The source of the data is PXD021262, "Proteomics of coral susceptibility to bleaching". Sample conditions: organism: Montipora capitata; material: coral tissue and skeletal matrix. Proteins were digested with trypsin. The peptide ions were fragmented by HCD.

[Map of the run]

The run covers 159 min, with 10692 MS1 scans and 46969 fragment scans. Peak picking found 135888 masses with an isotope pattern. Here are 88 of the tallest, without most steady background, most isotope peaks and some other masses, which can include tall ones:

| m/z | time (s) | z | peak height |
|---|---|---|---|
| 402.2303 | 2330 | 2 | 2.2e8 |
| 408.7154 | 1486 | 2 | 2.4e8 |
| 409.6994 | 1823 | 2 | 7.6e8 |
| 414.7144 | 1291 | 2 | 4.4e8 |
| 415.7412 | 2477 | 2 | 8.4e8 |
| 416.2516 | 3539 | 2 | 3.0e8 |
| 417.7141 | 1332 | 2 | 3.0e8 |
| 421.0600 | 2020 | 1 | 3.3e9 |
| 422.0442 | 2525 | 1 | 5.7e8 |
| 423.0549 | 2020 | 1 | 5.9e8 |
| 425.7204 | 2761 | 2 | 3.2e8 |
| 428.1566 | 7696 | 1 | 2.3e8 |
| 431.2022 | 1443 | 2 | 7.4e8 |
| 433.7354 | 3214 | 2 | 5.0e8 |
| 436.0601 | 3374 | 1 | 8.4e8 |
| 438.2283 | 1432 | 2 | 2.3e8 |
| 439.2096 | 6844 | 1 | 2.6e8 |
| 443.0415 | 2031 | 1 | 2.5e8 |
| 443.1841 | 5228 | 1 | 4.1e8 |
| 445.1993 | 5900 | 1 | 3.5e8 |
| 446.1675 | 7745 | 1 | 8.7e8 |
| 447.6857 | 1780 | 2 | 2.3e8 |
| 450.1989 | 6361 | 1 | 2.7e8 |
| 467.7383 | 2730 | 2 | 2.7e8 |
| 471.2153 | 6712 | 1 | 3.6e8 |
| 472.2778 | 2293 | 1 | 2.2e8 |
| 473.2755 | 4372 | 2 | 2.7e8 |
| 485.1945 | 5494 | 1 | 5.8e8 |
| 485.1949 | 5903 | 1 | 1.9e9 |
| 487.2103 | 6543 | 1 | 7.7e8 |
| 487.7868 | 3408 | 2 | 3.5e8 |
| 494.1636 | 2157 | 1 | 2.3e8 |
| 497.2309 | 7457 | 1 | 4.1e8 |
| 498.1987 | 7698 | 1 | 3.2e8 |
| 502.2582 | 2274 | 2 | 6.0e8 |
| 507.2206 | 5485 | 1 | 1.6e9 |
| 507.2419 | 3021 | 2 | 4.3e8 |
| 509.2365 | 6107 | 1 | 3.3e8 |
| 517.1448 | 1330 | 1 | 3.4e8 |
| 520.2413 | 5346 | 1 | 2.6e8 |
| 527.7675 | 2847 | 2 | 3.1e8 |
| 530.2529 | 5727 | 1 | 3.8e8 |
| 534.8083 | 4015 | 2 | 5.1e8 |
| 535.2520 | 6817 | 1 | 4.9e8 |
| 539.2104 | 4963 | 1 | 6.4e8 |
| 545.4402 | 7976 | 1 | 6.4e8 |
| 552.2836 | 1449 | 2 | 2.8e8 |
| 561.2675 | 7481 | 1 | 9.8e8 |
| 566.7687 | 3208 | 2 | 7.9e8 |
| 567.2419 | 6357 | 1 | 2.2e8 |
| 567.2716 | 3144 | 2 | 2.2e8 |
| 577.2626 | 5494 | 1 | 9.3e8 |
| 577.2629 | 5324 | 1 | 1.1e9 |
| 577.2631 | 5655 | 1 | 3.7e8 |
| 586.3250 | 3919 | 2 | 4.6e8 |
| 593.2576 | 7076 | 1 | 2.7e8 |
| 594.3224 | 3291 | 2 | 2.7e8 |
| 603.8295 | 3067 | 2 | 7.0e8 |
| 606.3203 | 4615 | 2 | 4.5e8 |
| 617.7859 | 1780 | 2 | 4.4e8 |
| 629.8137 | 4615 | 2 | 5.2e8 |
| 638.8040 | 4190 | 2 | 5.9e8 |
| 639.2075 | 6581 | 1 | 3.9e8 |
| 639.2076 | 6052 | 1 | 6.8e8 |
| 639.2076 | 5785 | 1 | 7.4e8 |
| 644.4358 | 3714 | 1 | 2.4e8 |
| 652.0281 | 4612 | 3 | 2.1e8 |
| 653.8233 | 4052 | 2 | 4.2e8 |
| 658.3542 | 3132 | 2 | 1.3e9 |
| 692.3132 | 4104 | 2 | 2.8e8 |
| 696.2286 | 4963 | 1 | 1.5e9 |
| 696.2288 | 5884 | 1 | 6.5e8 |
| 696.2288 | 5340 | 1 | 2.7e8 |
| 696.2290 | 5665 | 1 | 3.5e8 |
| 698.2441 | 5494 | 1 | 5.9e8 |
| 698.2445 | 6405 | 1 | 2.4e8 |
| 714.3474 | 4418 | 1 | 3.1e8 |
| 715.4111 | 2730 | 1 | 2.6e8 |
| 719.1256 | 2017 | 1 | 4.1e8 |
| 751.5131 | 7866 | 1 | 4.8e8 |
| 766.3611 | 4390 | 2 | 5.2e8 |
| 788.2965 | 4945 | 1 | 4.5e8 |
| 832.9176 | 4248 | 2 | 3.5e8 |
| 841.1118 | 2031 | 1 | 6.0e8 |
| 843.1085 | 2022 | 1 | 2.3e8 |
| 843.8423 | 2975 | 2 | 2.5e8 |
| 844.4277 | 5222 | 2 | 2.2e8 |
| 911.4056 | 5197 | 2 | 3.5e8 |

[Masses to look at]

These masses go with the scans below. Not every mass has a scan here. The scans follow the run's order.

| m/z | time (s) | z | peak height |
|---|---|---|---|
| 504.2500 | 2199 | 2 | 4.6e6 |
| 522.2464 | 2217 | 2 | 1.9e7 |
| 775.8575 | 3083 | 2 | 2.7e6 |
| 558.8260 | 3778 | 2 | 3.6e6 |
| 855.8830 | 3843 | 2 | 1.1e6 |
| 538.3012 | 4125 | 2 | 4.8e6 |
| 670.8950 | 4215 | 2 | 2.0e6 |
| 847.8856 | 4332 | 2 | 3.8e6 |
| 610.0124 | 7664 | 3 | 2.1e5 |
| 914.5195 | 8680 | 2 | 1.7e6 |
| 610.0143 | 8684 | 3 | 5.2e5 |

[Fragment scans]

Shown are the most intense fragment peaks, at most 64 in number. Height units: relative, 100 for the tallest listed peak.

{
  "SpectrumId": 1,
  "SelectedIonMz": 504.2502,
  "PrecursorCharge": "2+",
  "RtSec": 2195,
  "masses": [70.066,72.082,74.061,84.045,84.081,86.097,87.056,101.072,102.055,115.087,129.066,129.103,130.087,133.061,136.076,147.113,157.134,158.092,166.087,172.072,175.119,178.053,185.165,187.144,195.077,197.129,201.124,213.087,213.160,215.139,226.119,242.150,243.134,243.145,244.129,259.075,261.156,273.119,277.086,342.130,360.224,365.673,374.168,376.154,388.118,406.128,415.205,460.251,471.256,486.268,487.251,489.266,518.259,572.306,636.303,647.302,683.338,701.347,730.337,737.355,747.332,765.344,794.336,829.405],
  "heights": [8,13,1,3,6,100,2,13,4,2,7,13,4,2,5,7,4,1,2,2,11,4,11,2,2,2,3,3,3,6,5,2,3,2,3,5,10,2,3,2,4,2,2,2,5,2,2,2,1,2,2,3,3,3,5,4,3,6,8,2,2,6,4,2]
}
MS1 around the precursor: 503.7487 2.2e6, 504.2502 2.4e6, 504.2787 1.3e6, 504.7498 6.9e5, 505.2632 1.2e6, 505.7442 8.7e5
Top candidate: GAIEM[Oxidation]EVNK via the M+1 peak
Estimated probability: 0.99
Next best: nothing close
What each peak is: 72.082 -> imm V, 84.045 -> imm E-H2O, 84.081 -> imm K-NH3, 86.097 -> imm L/I, 87.056 -> imm N, 101.072 -> a2, 102.055 -> imm E, 129.066 -> b2, 129.103 -> y1-H2O, 130.087 -> y1-NH3, 147.113 -> y1, 215.139 -> int IE-CO, 242.150 -> b3, 243.134 -> int IE, 243.145 -> y2-H2O, 244.129 -> y2-NH3, 259.075 -> int EM[Oxidation]-H2O, 261.156 -> y2, 277.086 -> int EM[Oxidation], 360.224 -> y3, 374.168 -> y6-H2O++, 376.154 -> int M[Oxidation]EV, 388.118 -> int EM[Oxidation]E-H2O, 406.128 -> int EM[Oxidation]E, 471.256 -> y4-H2O, 489.266 -> y4, 572.306 -> y5-CH4SO, 636.303 -> y5, 701.347 -> y6-CH4SO, 747.332 -> y6-H2O, 765.344 -> y6

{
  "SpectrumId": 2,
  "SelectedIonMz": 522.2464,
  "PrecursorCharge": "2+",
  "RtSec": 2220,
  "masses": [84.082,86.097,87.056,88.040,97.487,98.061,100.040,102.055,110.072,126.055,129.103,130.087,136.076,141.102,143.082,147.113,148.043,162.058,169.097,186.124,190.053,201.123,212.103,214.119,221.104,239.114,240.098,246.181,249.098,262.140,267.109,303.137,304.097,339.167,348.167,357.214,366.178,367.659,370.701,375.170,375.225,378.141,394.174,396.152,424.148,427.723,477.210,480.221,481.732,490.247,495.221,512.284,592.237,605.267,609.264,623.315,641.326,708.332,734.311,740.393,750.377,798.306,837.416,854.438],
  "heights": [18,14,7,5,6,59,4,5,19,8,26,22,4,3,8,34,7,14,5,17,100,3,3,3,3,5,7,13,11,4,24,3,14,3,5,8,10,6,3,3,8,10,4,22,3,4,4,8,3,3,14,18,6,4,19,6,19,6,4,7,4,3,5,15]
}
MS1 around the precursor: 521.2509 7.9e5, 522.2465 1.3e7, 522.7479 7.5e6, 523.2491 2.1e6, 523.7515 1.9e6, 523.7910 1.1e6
Top candidate: [Acetyl]-M[Oxidation]NVEHEVK
Estimated probability: 0.99
Next best: nothing close
What each peak is: 84.082 -> imm K-NH3, 87.056 -> imm N, 102.055 -> imm E, 110.072 -> imm H, 129.103 -> y1-H2O, 130.087 -> y1-NH3, 147.113 -> y1, 162.058 -> a1, 186.124 -> int NV-CO, 190.053 -> b1, 214.119 -> int NV, 239.114 -> int EH-CO, 240.098 -> b2-CH4SO, 246.181 -> y2, 249.098 -> int EH-H2O, 267.109 -> int EH, 304.097 -> b2, 339.167 -> b3-CH4SO, 348.167 -> int VEH-H2O, 357.214 -> y3-H2O, 366.178 -> int VEH, 370.701 -> y6++, 375.170 -> a3, 375.225 -> y3, 378.141 -> int EHE-H2O, 396.152 -> int EHE, 427.723 -> y7++, 480.221 -> int NVEH, 490.247 -> p-CH4SO++, 495.221 -> int VEHE, 512.284 -> y4, 605.267 -> b5-CH4SO, 623.315 -> y5-H2O, 641.326 -> y5, 734.311 -> b6-CH4SO, 740.393 -> y6, 798.306 -> b6, 837.416 -> y7-NH3, 854.438 -> y7

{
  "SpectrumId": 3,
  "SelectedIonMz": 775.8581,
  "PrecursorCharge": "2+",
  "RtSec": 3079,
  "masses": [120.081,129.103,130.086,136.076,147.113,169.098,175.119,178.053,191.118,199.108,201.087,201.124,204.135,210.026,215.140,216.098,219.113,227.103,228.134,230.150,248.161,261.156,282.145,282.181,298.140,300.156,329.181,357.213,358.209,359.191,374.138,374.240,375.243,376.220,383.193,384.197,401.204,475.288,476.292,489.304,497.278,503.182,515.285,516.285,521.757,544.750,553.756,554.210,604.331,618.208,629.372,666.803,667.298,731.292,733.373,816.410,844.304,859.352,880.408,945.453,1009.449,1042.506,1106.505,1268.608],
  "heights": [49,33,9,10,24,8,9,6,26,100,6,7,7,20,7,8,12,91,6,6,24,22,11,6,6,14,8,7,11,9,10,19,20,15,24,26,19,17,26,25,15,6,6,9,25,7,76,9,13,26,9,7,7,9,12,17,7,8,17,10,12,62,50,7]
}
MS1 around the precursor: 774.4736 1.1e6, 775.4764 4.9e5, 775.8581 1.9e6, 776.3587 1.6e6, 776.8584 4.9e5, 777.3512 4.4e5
Top candidate: FAPEPEM[Oxidation]EDIQTK
Estimated probability: 0.99
Next best: nothing close
What each peak is: 120.081 -> imm F, 129.103 -> y1-H2O, 130.086 -> y1-NH3, 147.113 -> y1, 191.118 -> a2, 219.113 -> b2, 230.150 -> y2-H2O, 248.161 -> y2, 298.140 -> int APE, 358.209 -> y3-H2O, 359.191 -> y3-NH3, 374.138 -> int PEM[Oxidation], 376.220 -> y3, 489.304 -> y4, 503.182 -> int EPEM[Oxidation], 521.757 -> y9-CH4SO++, 544.750 -> y9-H2O++, 553.756 -> y9++, 604.331 -> y5, 618.208 -> int PEM[Oxidation]ED, 666.803 -> y11++, 731.292 -> int PEM[Oxidation]EDI, 733.373 -> y6, 816.410 -> y7-CH4SO, 880.408 -> y7, 945.453 -> y8-CH4SO, 1009.449 -> y8, 1042.506 -> y9-CH4SO, 1106.505 -> y9, 1268.608 -> y11-CH4SO

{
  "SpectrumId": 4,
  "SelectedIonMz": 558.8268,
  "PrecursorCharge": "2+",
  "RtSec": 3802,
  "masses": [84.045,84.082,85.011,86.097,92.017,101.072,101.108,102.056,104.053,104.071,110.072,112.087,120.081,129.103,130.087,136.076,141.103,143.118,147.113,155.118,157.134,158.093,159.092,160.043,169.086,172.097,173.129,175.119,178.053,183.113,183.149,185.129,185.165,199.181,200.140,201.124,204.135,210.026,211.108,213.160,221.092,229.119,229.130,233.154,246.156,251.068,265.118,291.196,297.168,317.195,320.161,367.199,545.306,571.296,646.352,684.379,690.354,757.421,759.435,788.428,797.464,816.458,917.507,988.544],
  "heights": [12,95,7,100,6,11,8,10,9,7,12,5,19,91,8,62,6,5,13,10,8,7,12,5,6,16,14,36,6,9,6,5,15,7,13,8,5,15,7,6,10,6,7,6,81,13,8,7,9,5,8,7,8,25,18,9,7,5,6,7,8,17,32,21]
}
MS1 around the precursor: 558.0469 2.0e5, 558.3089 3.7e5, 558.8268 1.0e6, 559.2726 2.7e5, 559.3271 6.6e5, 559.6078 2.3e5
Top candidate: KATGLTALDAR
Estimated probability: 0.90
Next best: nothing close
What each peak is: 84.082 -> imm K-NH3, 86.097 -> imm L/I, 101.108 -> a1, 112.087 -> imm R-NH3, 158.093 -> y1-NH3, 175.119 -> y1, 183.113 -> b2-NH3, 200.140 -> b2, 229.130 -> y2-NH3, 246.156 -> y2, 545.306 -> y5, 646.352 -> y6, 759.435 -> y7, 816.458 -> y8, 917.507 -> y9, 988.544 -> y10

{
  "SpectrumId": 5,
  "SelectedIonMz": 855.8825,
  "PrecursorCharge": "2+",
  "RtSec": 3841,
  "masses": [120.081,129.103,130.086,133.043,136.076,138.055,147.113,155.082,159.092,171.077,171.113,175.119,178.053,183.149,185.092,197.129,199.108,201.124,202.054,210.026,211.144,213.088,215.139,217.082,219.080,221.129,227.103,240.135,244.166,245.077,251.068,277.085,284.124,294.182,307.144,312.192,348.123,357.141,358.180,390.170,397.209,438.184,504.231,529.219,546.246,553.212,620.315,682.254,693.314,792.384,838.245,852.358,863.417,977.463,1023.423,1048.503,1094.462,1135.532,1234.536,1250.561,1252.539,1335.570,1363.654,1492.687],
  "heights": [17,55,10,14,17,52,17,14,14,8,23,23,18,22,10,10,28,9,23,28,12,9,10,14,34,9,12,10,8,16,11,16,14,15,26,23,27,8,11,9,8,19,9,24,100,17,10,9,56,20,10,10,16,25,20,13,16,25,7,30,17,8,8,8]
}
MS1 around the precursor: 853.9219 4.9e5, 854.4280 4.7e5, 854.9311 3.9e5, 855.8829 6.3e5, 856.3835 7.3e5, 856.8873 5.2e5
Top candidate: AM[Oxidation]ELDSANAVFPC[Carbamidomethyl]NR
Estimated probability: 0.99
Next best: nothing close
What each peak is: 120.081 -> imm F, 133.043 -> imm C(cam), 155.082 -> b2-CH4SO, 175.119 -> y1, 219.080 -> b2, 284.124 -> b3-CH4SO, 348.123 -> b3, 390.170 -> int M[Oxidation]EL, 397.209 -> b4-CH4SO, 504.231 -> int VFPC[Carbamidomethyl], 529.219 -> y4-NH3, 546.246 -> y4, 693.314 -> y5, 792.384 -> y6, 863.417 -> y7, 977.463 -> y8, 1048.503 -> y9, 1135.532 -> y10, 1250.561 -> y11, 1363.654 -> y12, 1492.687 -> y13

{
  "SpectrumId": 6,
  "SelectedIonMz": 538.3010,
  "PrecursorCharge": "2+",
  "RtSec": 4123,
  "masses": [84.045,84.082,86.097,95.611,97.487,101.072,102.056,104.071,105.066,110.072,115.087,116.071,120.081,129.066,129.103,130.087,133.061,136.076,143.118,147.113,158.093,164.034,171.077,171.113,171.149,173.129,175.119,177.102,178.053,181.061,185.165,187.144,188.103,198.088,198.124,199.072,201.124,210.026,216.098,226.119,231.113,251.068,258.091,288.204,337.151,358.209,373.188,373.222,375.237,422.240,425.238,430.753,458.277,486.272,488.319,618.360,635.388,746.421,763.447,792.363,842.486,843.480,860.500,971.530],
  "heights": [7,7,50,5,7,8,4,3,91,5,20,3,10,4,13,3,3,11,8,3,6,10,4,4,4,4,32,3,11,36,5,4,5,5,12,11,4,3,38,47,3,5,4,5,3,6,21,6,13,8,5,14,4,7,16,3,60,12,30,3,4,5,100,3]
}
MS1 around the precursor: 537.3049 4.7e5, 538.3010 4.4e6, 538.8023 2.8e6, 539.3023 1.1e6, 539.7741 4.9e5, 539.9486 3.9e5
Top candidate: SQPQFISLR
Estimated probability: 0.99
Next best: nothing close
What each peak is: 84.045 -> imm Q-NH3, 86.097 -> imm L/I, 101.072 -> imm Q, 120.081 -> imm F, 158.093 -> y1-NH3, 173.129 -> int IS-CO, 175.119 -> y1, 188.103 -> a2, 198.088 -> b2-H2O, 198.124 -> int QP-CO, 199.072 -> b2-NH3, 201.124 -> int IS, 216.098 -> b2, 226.119 -> int QP, 288.204 -> y2, 358.209 -> y3-NH3, 373.188 -> int PQF, 373.222 -> y6-H2O++, 375.237 -> y3, 422.240 -> y7-NH3++, 430.753 -> y7++, 486.272 -> y8-NH3++, 488.319 -> y4, 618.360 -> y5-NH3, 635.388 -> y5, 746.421 -> y6-NH3, 763.447 -> y6, 842.486 -> y7-H2O, 843.480 -> y7-NH3, 860.500 -> y7, 971.530 -> y8-NH3

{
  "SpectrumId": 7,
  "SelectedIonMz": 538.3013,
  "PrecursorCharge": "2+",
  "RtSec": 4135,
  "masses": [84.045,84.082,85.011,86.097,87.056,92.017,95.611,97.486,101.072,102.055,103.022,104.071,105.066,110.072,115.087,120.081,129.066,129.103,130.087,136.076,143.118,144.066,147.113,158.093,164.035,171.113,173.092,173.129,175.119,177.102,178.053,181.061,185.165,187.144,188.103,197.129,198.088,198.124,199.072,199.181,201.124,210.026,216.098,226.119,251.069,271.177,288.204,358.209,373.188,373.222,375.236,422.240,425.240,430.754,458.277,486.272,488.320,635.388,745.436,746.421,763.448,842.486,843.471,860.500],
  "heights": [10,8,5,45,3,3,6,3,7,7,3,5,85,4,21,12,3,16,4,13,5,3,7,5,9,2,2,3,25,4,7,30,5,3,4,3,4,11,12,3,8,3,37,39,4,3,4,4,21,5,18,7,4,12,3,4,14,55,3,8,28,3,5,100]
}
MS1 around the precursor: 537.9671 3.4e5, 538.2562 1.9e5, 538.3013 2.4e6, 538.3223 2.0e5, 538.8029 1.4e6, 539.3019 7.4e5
Same precursor as scan 6 and at about the same time. The peaks in common include scan 6's y1, y2, y3, y4, y5, y6, y7 and y7++.
Top candidate: SQPQFISLR
Estimated probability: 0.99
Next best: nothing close
What each peak is: 84.045 -> imm Q-NH3, 86.097 -> imm L/I, 101.072 -> imm Q, 120.081 -> imm F, 158.093 -> y1-NH3, 173.129 -> int IS-CO, 175.119 -> y1, 188.103 -> a2, 198.088 -> b2-H2O, 198.124 -> int QP-CO, 199.072 -> b2-NH3, 201.124 -> int IS, 216.098 -> b2, 226.119 -> int QP, 271.177 -> y2-NH3, 288.204 -> y2, 358.209 -> y3-NH3, 373.188 -> int PQF, 373.222 -> y6-H2O++, 375.236 -> y3, 422.240 -> y7-NH3++, 430.754 -> y7++, 486.272 -> y8-NH3++, 488.320 -> y4, 635.388 -> y5, 745.436 -> y6-H2O, 746.421 -> y6-NH3, 763.448 -> y6, 842.486 -> y7-H2O, 843.471 -> y7-NH3, 860.500 -> y7

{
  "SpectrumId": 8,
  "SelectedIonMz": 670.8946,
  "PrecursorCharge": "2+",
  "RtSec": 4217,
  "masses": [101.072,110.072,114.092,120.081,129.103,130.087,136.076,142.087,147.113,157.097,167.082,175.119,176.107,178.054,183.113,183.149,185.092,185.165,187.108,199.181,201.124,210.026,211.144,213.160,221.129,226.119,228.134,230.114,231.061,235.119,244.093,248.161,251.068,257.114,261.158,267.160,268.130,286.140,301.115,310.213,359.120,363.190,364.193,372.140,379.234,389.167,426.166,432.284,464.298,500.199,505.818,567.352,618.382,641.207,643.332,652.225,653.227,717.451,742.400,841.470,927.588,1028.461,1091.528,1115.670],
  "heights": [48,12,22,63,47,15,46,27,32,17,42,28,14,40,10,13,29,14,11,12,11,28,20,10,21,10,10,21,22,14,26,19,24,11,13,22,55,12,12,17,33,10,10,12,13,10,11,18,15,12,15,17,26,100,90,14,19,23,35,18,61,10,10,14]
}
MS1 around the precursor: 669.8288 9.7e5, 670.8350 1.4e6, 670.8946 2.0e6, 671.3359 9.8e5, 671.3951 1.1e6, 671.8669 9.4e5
Top candidate: GAPSTPLVSVAITK
Estimated probability: 0.99
Next best: nothing close
What each peak is: 101.072 -> a2, 129.103 -> y1-H2O, 130.087 -> y1-NH3, 147.113 -> y1, 226.119 -> b3, 248.161 -> y2, 432.284 -> y4, 464.298 -> y9++, 505.818 -> y10-H2O++, 618.382 -> y6, 717.451 -> y7, 927.588 -> y9, 1115.670 -> y11

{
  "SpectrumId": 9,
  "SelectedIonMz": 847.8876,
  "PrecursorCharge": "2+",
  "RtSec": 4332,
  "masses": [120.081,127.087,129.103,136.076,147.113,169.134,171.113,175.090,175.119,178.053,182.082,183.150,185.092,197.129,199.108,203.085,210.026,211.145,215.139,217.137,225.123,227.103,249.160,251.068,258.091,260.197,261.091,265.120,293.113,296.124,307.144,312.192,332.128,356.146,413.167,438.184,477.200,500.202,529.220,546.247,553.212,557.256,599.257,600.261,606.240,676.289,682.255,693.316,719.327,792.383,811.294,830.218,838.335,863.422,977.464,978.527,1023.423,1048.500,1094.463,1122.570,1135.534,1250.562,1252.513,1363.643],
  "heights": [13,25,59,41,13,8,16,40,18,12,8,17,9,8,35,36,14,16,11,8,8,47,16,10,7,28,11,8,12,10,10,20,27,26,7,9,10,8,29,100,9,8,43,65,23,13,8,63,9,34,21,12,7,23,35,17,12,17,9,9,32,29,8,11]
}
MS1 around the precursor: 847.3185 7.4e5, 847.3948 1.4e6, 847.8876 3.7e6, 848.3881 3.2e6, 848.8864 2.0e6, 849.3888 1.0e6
Relative to scan 5, this peptide measures about 15.99 Da lighter. The peaks in common include scan 5's y5, y6, y7, y8, y9, y10, y11 and y12. Shifted by that mass: that scan's b2 to 203.085, b3 to 332.128.
Top candidate: AMELDSANAVFPC[Carbamidomethyl]NR
Estimated probability: 0.99
Next best: nothing close
What each peak is: 120.081 -> imm F, 175.090 -> a2, 175.119 -> y1, 203.085 -> b2, 332.128 -> b3, 529.220 -> y4-NH3, 546.247 -> y4, 676.289 -> y5-NH3, 693.316 -> y5, 792.383 -> y6, 863.422 -> y7, 977.464 -> y8, 1048.500 -> y9, 1135.534 -> y10, 1250.562 -> y11, 1363.643 -> y12

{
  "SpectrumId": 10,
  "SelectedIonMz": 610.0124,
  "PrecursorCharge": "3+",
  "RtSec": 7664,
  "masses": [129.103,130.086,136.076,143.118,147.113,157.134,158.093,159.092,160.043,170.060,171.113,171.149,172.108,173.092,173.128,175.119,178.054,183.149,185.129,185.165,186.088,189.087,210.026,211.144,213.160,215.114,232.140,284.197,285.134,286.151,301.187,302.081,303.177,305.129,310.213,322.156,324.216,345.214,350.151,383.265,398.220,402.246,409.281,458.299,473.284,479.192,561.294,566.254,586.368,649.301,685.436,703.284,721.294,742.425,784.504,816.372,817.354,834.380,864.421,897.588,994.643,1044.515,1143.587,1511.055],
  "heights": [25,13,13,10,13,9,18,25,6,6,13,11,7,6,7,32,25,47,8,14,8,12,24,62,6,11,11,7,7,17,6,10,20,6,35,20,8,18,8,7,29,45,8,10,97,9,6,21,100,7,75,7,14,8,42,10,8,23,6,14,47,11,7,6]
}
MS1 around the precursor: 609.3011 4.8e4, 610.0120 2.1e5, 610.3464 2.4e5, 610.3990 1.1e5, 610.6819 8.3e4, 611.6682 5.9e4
Top candidate: WYEGQGIPLVVIAVAGR
Estimated probability: 0.99
Next best: nothing close
What each peak is: 136.076 -> imm Y, 143.118 -> int GI-CO, 157.134 -> int IA-CO, 158.093 -> y1-NH3, 159.092 -> imm W, 171.113 -> int GI, 175.119 -> y1, 183.149 -> int IP-CO, 185.129 -> int IA, 185.165 -> int LV-CO, 186.088 -> int GQ, 211.144 -> int IP, 213.160 -> int LV, 215.114 -> y2-NH3, 232.140 -> y2, 284.197 -> int VIA, 286.151 -> y3-NH3, 303.177 -> y3, 310.213 -> int PLV, 322.156 -> a2, 350.151 -> b2, 383.265 -> int VVIA, 402.246 -> y4, 409.281 -> int PLVV, 473.284 -> y5, 479.192 -> b3, 586.368 -> y6, 685.436 -> y7, 703.284 -> b6-H2O, 721.294 -> b6, 784.504 -> y8, 816.372 -> b7-H2O, 817.354 -> b7-NH3, 834.380 -> b7, 897.588 -> y9, 994.643 -> y10, 1044.515 -> b9, 1143.587 -> b10

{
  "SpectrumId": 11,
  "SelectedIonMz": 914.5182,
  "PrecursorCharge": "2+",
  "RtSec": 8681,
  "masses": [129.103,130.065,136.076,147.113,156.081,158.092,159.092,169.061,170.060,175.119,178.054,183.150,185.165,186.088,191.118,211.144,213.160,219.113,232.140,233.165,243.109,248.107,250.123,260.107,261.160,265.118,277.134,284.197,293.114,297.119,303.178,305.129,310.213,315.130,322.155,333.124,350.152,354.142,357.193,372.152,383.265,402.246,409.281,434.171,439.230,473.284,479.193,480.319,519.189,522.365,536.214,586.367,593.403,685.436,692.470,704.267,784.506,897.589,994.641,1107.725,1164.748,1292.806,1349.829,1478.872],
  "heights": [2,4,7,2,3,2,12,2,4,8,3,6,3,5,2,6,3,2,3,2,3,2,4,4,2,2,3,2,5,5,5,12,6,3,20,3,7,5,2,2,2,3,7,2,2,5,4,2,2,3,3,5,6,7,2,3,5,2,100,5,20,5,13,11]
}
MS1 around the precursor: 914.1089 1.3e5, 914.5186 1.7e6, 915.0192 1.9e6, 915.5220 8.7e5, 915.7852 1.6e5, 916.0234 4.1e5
The same neutral mass as scan 10, at another charge, but 17 min later. The peaks in common include scan 10's y3, y4, y5, y6, y7, y8, y9 and y10.
Top candidate: WYEGQGIPLVVIAVAGR
Estimated probability: 0.90
Next best: nothing close
What each peak is: 136.076 -> imm Y, 158.092 -> y1-NH3, 159.092 -> imm W, 175.119 -> y1, 183.150 -> int IP-CO, 185.165 -> int LV-CO, 186.088 -> int GQ, 211.144 -> int IP, 213.160 -> int LV, 232.140 -> y2, 243.109 -> int GQG, 265.118 -> int YE-CO, 284.197 -> int VIA, 293.114 -> int YE, 297.119 -> int EGQ-H2O, 303.178 -> y3, 310.213 -> int PLV, 315.130 -> int EGQ, 322.155 -> a2, 350.152 -> b2, 372.152 -> int EGQG, 383.265 -> int VVIA, 402.246 -> y4, 409.281 -> int PLVV, 473.284 -> y5, 479.193 -> b3, 522.365 -> int PLVVI, 536.214 -> b4, 586.367 -> y6, 593.403 -> int PLVVIA, 685.436 -> y7, 704.267 -> b6-NH3, 784.506 -> y8, 897.589 -> y9, 994.641 -> y10, 1107.725 -> y11, 1164.748 -> y12, 1292.806 -> y13, 1349.829 -> y14, 1478.872 -> y15

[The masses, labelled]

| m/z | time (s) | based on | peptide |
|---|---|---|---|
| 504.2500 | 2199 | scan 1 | GAIEM[Oxidation]EVNK via the M+1 peak |
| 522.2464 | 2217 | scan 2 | [Acetyl]-M[Oxidation]NVEHEVK |
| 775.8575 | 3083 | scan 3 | FAPEPEM[Oxidation]EDIQTK |
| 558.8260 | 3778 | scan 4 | KATGLTALDAR |
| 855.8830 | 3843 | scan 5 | AM[Oxidation]ELDSANAVFPC[Carbamidomethyl]NR |
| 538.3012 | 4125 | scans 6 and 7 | SQPQFISLR |
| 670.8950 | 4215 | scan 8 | GAPSTPLVSVAITK |
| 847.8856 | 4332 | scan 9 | AMELDSANAVFPC[Carbamidomethyl]NR |
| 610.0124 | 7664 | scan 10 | WYEGQGIPLVVIAVAGR |
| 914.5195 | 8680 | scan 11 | WYEGQGIPLVVIAVAGR |
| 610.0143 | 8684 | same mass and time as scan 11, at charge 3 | WYEGQGIPLVVIAVAGR |